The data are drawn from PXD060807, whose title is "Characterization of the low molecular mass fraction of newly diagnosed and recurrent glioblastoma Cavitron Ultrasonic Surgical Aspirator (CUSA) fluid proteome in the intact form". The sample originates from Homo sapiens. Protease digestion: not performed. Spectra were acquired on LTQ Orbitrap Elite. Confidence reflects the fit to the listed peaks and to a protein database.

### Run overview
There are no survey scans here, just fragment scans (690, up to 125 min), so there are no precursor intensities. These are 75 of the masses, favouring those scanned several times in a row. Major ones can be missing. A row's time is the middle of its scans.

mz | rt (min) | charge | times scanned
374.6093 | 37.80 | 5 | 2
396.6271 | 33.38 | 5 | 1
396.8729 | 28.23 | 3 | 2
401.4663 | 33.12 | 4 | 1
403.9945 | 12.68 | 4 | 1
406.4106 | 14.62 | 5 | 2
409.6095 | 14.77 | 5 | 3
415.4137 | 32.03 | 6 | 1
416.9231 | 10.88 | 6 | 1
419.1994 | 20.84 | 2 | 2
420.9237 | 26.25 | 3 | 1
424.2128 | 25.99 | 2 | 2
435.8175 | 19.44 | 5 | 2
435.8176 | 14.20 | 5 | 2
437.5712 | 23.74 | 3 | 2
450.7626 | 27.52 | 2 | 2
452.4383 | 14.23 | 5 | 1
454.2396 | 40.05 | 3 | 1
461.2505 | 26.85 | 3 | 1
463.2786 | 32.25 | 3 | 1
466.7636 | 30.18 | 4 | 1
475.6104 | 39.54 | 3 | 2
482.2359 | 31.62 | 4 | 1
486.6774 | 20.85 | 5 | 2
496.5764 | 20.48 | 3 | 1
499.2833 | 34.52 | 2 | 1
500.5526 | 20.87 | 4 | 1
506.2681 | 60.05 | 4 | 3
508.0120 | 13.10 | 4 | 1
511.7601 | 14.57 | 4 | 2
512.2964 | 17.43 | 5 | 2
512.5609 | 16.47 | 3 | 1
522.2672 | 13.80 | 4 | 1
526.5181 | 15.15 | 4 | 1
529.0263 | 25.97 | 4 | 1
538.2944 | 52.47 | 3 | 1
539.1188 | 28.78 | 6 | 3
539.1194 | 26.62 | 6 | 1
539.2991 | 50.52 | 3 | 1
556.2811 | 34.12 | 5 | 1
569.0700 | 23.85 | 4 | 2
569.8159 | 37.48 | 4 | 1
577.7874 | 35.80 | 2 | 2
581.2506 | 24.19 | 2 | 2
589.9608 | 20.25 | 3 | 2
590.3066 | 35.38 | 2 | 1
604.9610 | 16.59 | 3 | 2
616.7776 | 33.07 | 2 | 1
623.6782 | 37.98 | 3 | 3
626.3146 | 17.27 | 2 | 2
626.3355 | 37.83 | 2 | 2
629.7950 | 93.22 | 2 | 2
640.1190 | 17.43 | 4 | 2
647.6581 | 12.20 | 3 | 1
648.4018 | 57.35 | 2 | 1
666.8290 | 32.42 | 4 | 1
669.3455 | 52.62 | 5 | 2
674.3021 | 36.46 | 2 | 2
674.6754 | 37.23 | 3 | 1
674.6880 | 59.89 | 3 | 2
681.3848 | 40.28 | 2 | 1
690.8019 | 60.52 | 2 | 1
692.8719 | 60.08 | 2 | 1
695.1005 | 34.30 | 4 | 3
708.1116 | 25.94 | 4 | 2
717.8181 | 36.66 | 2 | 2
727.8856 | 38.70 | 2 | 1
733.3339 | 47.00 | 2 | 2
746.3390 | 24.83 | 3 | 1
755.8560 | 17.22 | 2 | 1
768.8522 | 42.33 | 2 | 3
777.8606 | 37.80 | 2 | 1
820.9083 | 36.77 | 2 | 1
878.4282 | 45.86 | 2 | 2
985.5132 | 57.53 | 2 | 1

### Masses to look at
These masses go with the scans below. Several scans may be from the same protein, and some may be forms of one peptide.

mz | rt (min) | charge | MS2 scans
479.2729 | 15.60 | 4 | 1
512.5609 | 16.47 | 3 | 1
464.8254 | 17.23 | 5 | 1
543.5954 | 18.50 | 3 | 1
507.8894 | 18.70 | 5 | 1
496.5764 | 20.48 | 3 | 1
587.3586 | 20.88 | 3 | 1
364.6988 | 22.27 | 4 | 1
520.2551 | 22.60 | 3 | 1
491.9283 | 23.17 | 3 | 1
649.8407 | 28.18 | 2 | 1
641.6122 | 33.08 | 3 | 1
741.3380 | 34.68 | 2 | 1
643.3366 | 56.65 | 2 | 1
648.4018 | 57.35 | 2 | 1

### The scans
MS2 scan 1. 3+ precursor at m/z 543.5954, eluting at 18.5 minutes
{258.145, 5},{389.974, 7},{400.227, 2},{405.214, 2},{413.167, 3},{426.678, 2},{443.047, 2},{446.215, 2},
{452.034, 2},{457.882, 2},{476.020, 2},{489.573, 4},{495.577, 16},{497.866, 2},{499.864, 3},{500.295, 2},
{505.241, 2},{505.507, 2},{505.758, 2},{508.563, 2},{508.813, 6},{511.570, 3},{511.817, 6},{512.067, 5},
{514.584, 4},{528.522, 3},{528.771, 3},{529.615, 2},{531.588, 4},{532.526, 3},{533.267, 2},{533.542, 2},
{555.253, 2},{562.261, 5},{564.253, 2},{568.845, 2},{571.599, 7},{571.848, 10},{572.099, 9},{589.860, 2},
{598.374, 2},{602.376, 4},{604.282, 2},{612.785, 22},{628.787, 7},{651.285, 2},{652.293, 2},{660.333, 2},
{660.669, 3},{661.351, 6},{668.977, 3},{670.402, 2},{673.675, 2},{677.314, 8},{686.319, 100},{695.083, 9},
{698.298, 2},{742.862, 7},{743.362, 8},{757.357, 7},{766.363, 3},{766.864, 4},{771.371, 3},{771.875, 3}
Peptide: SGIFTNTKESSSHHP
Conf.: 99%
Protein: Fibrinogen alpha chain (FGA, P02671)
Fragment ions: 686.32 -> y12++; 612.79 -> y11++; 495.58 -> y13+++; 743.36 -> y13++ 13C; 677.31 -> y12-H2O++; 742.86 -> y13++; 757.36 -> b14++; 258.15 -> b3; 562.26 -> y10++; 514.58 -> y14+++; 771.88 -> y14++ 13C; 771.37 -> y14++; 457.88 -> y12+++; 505.24 -> y9++; 651.29 -> y6; 533.27 -> b10++; 405.21 -> b4; 564.25 -> y5

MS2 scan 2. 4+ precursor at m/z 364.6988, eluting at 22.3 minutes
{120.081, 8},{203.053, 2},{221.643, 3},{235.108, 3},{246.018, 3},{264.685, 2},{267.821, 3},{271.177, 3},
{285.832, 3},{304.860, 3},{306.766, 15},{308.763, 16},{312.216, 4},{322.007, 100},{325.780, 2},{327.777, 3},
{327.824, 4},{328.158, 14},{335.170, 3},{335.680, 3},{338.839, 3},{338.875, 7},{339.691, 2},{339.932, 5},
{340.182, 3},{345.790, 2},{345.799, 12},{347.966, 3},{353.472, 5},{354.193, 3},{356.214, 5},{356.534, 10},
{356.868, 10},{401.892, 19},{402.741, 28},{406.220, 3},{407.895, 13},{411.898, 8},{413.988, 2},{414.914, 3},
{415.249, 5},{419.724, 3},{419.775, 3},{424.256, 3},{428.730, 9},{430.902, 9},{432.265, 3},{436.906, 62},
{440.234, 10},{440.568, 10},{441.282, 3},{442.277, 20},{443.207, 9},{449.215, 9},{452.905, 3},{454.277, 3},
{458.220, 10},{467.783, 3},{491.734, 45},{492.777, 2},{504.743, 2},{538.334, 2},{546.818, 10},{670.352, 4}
Peptide: FSETGAGKHVPRAV
Conf.: 99%
Protein: Tubulin alpha-1A chain (TUBA1A, Q71U36) (or a close relative)
Fragment ions: 436.91 -> y13+++; 442.28 -> y4; 407.90 -> y12+++; 546.82 -> y11++; 458.22 -> b9++; 449.22 -> b9-H2O++; 120.08 -> F immonium; 467.78 -> y9++; 432.27 -> y8++; 338.84 -> b10+++; 221.64 -> y4++; 271.18 -> y5++; 235.11 -> b2

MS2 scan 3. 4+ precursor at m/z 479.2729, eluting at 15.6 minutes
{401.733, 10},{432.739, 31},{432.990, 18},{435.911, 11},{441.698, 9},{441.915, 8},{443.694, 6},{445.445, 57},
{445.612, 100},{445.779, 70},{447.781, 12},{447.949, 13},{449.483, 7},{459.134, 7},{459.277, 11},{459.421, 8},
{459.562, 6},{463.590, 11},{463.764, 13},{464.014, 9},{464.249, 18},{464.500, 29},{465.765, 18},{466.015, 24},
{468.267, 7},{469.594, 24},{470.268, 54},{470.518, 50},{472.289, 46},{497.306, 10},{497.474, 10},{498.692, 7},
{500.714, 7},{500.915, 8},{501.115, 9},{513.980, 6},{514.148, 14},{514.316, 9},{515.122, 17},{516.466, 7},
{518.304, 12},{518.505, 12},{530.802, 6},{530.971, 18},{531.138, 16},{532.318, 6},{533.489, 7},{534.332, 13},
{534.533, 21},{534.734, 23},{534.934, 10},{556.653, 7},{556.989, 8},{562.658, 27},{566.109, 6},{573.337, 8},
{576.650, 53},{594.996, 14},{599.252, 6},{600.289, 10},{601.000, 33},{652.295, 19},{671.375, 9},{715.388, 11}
Peptide: IDKKPTSAKPSSTTPRLS
Conf.: 90%
Protein: Microtubule-associated protein 4 (MAP4, P27816)
Fragment ions: 472.29 -> y4; 601.00 -> y17+++; 562.66 -> y16+++; 464.25 -> y9-H2O++; 715.39 -> y14++; 671.38 -> b13++; 573.34 -> y5

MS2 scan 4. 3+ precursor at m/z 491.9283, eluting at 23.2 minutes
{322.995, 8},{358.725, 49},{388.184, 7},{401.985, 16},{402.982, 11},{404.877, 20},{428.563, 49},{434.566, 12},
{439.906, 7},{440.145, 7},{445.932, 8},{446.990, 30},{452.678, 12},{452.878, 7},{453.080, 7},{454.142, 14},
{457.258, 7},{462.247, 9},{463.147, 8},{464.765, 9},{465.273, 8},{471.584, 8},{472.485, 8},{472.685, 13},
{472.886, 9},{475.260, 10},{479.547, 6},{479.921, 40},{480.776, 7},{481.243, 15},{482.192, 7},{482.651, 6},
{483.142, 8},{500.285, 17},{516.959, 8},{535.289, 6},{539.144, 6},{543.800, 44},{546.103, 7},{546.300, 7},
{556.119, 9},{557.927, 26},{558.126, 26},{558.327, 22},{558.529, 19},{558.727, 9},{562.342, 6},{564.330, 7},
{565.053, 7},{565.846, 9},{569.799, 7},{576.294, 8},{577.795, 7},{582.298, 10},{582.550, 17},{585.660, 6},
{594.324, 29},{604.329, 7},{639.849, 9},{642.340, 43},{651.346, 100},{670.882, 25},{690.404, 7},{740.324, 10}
Peptide: ATNTSAPDLKNVRS
Conf.: 99%
Protein: Microtubule-associated protein 4 (MAP4, P27816)
Fragment ions: 651.35 -> y12++; 358.73 -> y6++; 543.80 -> y10++; 642.34 -> y12-H2O++; 594.32 -> y11++; 500.29 -> y9++; 434.57 -> y12+++; 475.26 -> y4; 740.32 -> b8-H2O; 464.77 -> y8++; 388.18 -> b4; 457.26 -> y4-H2O; 535.29 -> y10-NH3++

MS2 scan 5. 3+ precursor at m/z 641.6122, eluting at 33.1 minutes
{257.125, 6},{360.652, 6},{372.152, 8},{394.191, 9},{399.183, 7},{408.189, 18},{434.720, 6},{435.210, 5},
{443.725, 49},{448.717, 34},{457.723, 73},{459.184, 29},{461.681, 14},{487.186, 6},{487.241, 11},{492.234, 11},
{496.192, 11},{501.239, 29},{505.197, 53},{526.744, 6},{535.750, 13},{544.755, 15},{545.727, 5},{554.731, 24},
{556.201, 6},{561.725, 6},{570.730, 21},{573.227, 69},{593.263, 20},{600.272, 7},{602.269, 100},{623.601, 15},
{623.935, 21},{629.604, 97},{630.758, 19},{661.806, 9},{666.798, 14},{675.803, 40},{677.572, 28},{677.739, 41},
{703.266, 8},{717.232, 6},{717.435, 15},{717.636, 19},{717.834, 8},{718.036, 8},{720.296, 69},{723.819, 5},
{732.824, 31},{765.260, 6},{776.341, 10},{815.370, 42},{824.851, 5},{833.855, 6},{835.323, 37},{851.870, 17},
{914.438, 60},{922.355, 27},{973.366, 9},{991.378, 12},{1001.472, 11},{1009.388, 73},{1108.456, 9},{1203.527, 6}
Peptide: GYTEHQVVSSDFNSDTH
Conf.: 99%
Protein: Glyceraldehyde-3-phosphate dehydrogenase (GAPDH, P04406)
Fragment ions: 602.27 -> b11++; 1009.39 -> y9; 457.72 -> b8++; 573.23 -> y5; 720.30 -> y6; 914.44 -> b8; 505.20 -> y9++; 815.37 -> b7; 675.80 -> b12++; 835.32 -> y7; 448.72 -> b8-H2O++; 732.82 -> b13++; 459.18 -> y4; 501.24 -> b9++; 922.36 -> y8; 554.73 -> y10++; 593.26 -> b11-H2O++; 408.19 -> b7++; 851.87 -> y15++; 544.76 -> b10++; 461.68 -> y8++; 666.80 -> b12-H2O++; 535.75 -> b10-H2O++; 991.38 -> y9-H2O; 1001.47 -> b9; 496.19 -> y9-H2O++; 492.23 -> b9-H2O++; 776.34 -> b14++; 1108.46 -> y10; 703.27 -> y6-NH3; 372.15 -> y3; 399.18 -> b7-H2O++; 833.86 -> b15++; 360.65 -> y6++; 257.13 -> y2; 1203.53 -> b11; 556.20 -> y5-NH3; 824.85 -> b15-H2O++; 545.73 -> y10-H2O++; 723.82 -> b13-H2O++

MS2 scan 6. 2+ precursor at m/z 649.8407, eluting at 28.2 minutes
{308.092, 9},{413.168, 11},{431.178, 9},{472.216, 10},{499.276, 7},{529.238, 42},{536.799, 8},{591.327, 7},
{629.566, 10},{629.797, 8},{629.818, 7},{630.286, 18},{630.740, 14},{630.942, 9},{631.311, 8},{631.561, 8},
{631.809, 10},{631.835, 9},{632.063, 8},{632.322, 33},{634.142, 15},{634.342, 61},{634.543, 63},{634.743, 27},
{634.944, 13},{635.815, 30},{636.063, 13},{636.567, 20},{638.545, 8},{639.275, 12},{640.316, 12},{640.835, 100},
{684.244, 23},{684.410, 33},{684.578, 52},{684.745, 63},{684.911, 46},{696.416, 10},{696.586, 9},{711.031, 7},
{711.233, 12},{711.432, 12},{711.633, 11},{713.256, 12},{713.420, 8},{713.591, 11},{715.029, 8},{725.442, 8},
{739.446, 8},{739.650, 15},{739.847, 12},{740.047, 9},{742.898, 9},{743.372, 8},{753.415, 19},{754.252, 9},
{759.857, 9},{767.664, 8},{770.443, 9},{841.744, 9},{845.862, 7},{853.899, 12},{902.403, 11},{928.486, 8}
Peptide: QELGKLTGPNNQ
Conf.: 90%
Protein: Secretogranin-2 (SCG2, P13521)
Fragment ions: 640.84 -> precursor-H2O++; 529.24 -> y5; 753.42 -> b7-NH3; 630.29 -> y6; 472.22 -> y4; 770.44 -> b7; 928.49 -> y9; 743.37 -> y7

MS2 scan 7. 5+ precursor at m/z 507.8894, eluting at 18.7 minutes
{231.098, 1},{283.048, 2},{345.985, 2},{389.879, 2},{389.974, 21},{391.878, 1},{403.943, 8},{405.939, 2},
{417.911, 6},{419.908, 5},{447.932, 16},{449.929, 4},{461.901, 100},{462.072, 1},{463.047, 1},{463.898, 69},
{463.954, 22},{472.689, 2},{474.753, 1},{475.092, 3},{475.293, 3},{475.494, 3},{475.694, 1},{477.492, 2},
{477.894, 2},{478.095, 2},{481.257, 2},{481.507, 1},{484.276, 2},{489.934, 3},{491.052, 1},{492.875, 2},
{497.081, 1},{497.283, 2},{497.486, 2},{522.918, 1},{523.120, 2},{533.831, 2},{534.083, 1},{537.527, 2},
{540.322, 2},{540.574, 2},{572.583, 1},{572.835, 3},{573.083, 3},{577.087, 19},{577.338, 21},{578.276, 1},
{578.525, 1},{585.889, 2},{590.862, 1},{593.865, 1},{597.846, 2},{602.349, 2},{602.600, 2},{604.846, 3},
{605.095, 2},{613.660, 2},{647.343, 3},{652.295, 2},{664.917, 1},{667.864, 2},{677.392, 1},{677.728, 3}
Peptide: TEFKANAEKTSGSNVKIVKVKKE
Conf.: 60%
Protein: ATP synthase F(1) complex subunit epsilon, mitochondrial (ATP5F1E, P56381), if the peptide is right
Fragment ions: 677.73 -> y19+++ 13C; 677.39 -> y19+++; 664.92 -> y12++; 231.10 -> b2

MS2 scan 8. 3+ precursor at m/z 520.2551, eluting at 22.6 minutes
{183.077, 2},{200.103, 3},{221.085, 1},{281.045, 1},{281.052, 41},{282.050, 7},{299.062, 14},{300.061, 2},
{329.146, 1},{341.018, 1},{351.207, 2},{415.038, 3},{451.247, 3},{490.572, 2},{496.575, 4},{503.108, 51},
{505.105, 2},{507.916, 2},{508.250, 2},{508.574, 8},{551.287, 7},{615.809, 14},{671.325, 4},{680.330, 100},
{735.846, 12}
Peptide: AQEEAEAEERRLQ
Conf.: 90%
Protein: Neurosecretory protein VGF (VGF, O15240)
Fragment ions: 680.33 -> y11++; 615.81 -> y10++; 735.85 -> y12-NH3++; 551.29 -> y9++; 671.33 -> y11-H2O++; 496.58 -> y12+++; 451.25 -> y7++; 200.10 -> b2; 183.08 -> b2-NH3; 351.21 -> y5++; 329.15 -> b3

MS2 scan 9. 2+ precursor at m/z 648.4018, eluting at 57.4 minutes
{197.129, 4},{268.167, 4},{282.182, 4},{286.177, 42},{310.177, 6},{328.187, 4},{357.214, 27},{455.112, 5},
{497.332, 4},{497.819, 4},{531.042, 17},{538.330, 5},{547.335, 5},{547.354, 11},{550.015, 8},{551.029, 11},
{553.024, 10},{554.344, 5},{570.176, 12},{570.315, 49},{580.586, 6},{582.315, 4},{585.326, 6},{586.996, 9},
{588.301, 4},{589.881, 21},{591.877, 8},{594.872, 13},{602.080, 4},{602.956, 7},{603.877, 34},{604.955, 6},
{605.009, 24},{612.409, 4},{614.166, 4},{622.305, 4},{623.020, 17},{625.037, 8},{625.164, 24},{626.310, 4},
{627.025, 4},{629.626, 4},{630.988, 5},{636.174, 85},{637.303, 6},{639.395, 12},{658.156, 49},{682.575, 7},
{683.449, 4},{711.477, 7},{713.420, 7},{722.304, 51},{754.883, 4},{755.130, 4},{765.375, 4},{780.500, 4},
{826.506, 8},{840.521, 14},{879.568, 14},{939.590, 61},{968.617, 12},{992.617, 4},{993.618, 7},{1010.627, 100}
Peptide: [+42.0106]-ATLKEKLIAPVA
Conf.: 99%
Protein: L-lactate dehydrogenase B chain (LDHB, P07195)
Fragment ions: 1010.63 -> b9; 939.59 -> b8; 286.18 -> y3; 603.88 -> b11++; 357.21 -> y4; 840.52 -> y8; 594.87 -> b11-H2O++; 968.62 -> y9; 639.40 -> precursor-H2O++; 826.51 -> b7; 591.88 -> y11++; 711.48 -> y7; 713.42 -> b6; 585.33 -> b5; 310.18 -> b3-H2O; 554.34 -> b10++; 992.62 -> b9-H2O; 197.13 -> int. PV; 268.17 -> y3-H2O; 328.19 -> b3; 282.18 -> int. IAP

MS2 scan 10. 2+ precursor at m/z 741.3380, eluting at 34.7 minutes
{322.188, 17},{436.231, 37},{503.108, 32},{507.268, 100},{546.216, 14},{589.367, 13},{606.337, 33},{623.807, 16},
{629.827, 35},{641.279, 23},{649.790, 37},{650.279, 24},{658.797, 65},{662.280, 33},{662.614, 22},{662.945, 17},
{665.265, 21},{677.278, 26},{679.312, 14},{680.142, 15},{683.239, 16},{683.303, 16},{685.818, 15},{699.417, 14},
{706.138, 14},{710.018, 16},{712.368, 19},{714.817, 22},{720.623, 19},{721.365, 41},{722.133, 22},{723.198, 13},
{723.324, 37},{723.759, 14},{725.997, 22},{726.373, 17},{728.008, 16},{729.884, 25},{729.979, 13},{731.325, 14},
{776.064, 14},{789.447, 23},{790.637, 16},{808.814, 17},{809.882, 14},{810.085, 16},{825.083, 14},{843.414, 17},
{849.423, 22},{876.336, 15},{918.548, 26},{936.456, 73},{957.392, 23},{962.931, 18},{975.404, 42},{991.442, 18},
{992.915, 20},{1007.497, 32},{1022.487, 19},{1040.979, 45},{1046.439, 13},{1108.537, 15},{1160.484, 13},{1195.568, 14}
Peptide: GNDSTASQDVANRF
Conf.: 99%
Protein: Protein kinase C alpha type (PRKCA, P17252)
Fragment ions: 507.27 -> y4; 936.46 -> y8; 658.80 -> b13++; 975.40 -> b10; 721.37 -> y6; 436.23 -> y3; 649.79 -> b13-H2O++; 606.34 -> y5; 1007.50 -> y9; 650.28 -> b13-NH3++; 957.39 -> b10-H2O; 849.42 -> y7; 322.19 -> y2; 1108.54 -> y10; 876.34 -> b9; 546.22 -> b6; 1195.57 -> y11; 1160.48 -> b12; 1046.44 -> b11

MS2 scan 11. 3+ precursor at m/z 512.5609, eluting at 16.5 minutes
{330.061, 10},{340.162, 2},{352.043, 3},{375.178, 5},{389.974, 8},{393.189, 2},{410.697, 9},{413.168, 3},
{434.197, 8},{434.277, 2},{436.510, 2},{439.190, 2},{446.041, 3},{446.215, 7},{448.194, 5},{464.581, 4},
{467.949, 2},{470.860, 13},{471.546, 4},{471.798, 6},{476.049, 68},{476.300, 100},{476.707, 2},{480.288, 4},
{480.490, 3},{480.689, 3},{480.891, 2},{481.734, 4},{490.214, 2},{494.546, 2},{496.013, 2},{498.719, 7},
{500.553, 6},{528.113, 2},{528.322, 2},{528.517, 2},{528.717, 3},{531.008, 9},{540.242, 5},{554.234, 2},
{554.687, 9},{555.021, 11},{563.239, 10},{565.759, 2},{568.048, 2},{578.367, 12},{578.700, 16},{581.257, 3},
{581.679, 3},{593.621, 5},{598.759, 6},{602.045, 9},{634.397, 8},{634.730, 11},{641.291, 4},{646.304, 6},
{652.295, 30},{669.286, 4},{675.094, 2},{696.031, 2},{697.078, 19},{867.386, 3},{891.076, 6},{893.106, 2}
Peptide: LSEHSSPEEEASPH
Conf.: 90%
Protein: Protein phosphatase 1 regulatory subunit 1B (PPP1R1B, Q9UD71)
Fragment ions: 563.24 -> b10++; 434.20 -> b8++; 498.72 -> b9++; 598.76 -> b11++; 448.19 -> y8++; 540.24 -> y5; 641.29 -> b6; 669.29 -> y6; 867.39 -> b8; 439.19 -> y8-H2O++; 340.16 -> y3; 554.23 -> b10-H2O++; 393.19 -> y4-H2O

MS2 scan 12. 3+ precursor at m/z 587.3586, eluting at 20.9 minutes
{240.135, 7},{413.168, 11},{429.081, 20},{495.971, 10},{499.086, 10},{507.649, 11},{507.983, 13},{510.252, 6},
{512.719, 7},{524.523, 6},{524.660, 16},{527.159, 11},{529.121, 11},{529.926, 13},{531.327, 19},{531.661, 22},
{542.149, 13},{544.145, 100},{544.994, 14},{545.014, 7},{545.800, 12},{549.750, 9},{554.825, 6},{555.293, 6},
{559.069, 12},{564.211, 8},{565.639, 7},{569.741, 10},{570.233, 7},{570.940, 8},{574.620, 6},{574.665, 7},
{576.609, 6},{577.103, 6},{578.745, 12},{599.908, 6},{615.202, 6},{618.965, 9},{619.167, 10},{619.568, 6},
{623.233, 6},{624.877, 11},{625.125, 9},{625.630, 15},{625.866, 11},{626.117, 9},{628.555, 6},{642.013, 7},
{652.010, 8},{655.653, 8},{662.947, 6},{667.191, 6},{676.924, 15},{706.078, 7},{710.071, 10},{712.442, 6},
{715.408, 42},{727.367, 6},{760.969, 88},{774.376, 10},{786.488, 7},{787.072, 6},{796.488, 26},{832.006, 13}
Peptide: PAAPAPAEKTPVKKKAR
Conf.: 90%
Protein: Histone H1.4 (H1-4, P10412)
Fragment ions: 760.97 -> y14++; 796.49 -> y15++; 531.66 -> y15+++ 13C; 531.33 -> y15+++; 676.92 -> y12++; 832.01 -> y16++; 507.98 -> y14+++ 13C; 507.65 -> y14+++; 240.14 -> b3; 712.44 -> y13++

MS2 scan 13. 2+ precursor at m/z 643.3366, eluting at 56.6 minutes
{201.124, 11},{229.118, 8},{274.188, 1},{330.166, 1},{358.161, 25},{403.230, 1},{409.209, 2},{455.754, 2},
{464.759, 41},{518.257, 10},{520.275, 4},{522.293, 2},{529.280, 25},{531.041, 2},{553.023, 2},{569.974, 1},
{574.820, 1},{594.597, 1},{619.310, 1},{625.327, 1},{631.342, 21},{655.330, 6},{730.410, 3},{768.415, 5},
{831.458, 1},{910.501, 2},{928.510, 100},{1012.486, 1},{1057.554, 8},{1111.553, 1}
Peptide: DLEPTVIDEVR
Conf.: 99%
Protein: Tubulin alpha-1A chain (TUBA1A, Q71U36) (or a close relative)
Fragment ions: 928.51 -> y8; 464.76 -> y8++; 358.16 -> b3; 529.28 -> y9++; 631.34 -> y5; 201.12 -> a2; 518.26 -> y4; 229.12 -> b2; 1057.55 -> y9; 655.33 -> b6; 768.42 -> b7; 520.28 -> y9-H2O++; 730.41 -> y6; 910.50 -> y8-H2O; 455.75 -> y8-H2O++; 1111.55 -> b10; 1012.49 -> b9; 831.46 -> y7; 274.19 -> y2; 403.23 -> y3; 330.17 -> a3

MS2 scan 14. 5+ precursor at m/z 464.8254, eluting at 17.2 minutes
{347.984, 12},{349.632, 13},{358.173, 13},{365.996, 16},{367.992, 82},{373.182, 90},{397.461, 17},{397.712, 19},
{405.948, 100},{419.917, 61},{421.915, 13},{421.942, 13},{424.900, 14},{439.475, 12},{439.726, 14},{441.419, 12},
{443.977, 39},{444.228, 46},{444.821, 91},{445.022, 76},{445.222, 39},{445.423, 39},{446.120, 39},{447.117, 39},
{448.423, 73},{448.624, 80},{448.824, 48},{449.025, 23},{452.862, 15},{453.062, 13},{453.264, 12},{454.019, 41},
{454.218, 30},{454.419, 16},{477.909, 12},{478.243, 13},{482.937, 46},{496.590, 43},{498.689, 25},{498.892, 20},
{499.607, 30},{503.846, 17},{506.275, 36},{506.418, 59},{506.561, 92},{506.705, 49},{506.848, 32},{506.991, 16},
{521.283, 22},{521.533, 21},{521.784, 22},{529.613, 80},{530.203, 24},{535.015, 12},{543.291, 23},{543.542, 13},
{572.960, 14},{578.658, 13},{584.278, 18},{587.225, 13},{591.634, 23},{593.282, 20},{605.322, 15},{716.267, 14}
Peptide: EVGEDGEDLLVKDDCVNTVTGI
Conf.: 55%
Protein: Zinc finger protein 644 (ZNF644, Q9H582), if the peptide is right
Fragment ions: 530.20 -> b5; 716.27 -> b7; 587.23 -> b6

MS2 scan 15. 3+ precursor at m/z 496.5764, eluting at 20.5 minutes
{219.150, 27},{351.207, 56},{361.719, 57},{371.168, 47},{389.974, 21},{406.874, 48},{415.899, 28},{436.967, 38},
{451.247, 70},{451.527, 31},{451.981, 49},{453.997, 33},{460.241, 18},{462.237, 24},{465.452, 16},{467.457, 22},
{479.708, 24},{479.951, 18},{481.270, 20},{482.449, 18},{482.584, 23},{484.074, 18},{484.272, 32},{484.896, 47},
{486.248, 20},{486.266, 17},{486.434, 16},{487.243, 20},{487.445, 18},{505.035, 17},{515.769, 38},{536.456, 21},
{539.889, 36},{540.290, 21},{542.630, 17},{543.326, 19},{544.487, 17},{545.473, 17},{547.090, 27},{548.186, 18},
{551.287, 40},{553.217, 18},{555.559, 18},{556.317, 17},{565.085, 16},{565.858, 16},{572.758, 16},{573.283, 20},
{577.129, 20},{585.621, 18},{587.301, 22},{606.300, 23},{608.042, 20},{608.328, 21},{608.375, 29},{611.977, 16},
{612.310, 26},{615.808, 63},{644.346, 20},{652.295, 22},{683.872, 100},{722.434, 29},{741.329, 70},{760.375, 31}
Compared with scan 8, the neutral mass is about 71.04 Da lighter. Shared peaks include scan 8's y5++, y7++, y9++ and y10++.
Peptide: QEEAEAEERRLQ
Conf.: 90%
Protein: Neurosecretory protein VGF (VGF, O15240)
Fragment ions: 451.25 -> y7++; 615.81 -> y10++; 351.21 -> y5++; 551.29 -> y9++; 515.77 -> y8++

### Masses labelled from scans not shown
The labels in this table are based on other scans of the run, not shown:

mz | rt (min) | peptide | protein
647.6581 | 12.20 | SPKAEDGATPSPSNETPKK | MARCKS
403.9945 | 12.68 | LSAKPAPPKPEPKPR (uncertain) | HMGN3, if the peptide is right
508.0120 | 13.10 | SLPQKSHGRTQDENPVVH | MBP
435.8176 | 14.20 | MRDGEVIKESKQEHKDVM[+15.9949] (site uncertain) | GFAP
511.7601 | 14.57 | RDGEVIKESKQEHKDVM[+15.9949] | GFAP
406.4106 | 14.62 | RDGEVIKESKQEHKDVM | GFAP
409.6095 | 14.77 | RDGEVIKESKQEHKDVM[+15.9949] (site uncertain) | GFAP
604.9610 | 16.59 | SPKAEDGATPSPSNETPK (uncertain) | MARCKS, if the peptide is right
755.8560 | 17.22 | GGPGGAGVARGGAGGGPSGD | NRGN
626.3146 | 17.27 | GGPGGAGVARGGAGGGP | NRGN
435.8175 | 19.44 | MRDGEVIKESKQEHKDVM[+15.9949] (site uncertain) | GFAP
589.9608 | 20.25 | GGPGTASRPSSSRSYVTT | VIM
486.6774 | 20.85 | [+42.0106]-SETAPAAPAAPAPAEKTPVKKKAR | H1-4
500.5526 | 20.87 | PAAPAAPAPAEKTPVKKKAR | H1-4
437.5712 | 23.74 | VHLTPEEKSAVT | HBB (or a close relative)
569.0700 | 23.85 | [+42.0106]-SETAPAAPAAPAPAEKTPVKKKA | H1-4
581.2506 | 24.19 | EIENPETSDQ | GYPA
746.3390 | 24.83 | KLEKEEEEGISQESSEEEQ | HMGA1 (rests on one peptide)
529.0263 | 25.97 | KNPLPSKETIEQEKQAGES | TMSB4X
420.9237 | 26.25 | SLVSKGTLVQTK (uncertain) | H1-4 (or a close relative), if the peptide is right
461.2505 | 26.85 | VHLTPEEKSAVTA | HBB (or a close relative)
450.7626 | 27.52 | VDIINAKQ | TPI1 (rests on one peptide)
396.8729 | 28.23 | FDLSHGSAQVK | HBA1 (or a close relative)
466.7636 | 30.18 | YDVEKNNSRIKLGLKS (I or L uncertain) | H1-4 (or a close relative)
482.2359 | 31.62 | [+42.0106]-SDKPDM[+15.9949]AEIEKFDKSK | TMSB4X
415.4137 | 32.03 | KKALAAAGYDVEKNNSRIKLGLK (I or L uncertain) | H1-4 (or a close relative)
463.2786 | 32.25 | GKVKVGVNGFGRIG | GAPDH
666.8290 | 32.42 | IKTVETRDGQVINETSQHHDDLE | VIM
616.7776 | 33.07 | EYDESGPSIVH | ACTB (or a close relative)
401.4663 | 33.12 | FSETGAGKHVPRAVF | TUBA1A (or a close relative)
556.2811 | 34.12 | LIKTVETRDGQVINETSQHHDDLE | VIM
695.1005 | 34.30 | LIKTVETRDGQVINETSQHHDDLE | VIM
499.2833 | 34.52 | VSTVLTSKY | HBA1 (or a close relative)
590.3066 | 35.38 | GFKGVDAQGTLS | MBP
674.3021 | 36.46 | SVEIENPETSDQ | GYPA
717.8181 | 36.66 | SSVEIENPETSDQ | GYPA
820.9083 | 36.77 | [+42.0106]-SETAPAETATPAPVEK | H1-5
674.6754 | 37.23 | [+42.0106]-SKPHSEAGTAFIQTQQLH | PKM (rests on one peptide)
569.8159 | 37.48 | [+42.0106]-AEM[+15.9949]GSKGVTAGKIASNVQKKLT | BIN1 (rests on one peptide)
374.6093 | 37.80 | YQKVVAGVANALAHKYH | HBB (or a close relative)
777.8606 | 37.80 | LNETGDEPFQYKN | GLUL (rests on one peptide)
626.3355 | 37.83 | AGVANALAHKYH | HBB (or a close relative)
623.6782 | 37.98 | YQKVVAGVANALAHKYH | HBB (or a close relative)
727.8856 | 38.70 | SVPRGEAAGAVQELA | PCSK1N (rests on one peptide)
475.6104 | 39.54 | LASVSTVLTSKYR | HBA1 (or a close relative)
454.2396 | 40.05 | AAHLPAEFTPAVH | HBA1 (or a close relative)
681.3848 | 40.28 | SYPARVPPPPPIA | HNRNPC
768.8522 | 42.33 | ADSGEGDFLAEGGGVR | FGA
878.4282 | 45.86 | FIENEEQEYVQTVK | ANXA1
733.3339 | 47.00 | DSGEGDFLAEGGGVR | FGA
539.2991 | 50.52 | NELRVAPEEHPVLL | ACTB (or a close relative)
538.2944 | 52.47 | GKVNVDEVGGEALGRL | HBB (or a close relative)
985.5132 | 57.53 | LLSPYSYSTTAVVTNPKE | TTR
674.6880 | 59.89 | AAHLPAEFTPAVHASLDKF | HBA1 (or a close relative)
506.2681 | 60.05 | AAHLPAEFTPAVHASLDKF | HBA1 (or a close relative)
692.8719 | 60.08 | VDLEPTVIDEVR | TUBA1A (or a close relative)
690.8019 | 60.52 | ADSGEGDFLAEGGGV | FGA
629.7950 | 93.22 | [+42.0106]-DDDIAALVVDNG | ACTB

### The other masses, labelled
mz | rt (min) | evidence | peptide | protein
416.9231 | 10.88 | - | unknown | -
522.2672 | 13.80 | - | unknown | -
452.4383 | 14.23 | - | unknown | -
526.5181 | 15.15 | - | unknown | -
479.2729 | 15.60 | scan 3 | IDKKPTSAKPSSTTPRLS | MAP4
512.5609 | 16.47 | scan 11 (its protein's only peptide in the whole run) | LSEHSSPEEEASPH | PPP1R1B (rests on one peptide)
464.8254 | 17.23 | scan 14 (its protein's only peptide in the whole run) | EVGEDGEDLLVKDDCVNTVTGI (uncertain) | ZNF644, if the peptide is right (rests on one peptide)
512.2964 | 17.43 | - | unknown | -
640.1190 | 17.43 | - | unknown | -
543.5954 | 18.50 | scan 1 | SGIFTNTKESSSHHP | FGA
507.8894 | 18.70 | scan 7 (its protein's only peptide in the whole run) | TEFKANAEKTSGSNVKIVKVKKE (uncertain) | ATP5F1E, if the peptide is right (rests on one peptide)
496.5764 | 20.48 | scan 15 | QEEAEAEERRLQ | VGF
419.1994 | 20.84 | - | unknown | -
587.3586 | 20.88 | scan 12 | PAAPAPAEKTPVKKKAR | H1-4
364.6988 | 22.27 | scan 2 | FSETGAGKHVPRAV | TUBA1A (or a close relative)
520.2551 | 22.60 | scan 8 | AQEEAEAEERRLQ | VGF
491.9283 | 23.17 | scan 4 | ATNTSAPDLKNVRS | MAP4
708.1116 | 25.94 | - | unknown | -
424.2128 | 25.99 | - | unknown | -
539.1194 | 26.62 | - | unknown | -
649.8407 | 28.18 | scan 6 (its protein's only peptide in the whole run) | QELGKLTGPNNQ | SCG2 (rests on one peptide)
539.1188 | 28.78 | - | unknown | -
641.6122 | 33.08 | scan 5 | GYTEHQVVSSDFNSDTH | GAPDH
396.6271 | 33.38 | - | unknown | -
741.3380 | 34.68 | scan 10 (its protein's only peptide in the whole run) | GNDSTASQDVANRF | PRKCA (rests on one peptide)
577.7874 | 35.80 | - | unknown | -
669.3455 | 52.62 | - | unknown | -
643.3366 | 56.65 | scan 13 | DLEPTVIDEVR | TUBA1A (or a close relative)
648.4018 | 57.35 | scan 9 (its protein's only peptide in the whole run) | [+42.0106]-ATLKEKLIAPVA | LDHB (rests on one peptide)

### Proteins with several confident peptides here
- Scans 2 and 13: 2 peptides of Tubulin alpha-1A chain (TUBA1A, Q71U36). These scans cover residues 53-66 and 69-79 of its 451 residues. Each could also come from a close relative.
- Scans 3 and 4: 2 peptides of Microtubule-associated protein 4 (MAP4, P27816). These scans cover residues 904-921 and 924-937 of its 1152 residues.
- Scans 8 and 15: 2 peptides of Neurosecretory protein VGF (VGF, O15240). These scans cover residues 586-598 of its 615 residues.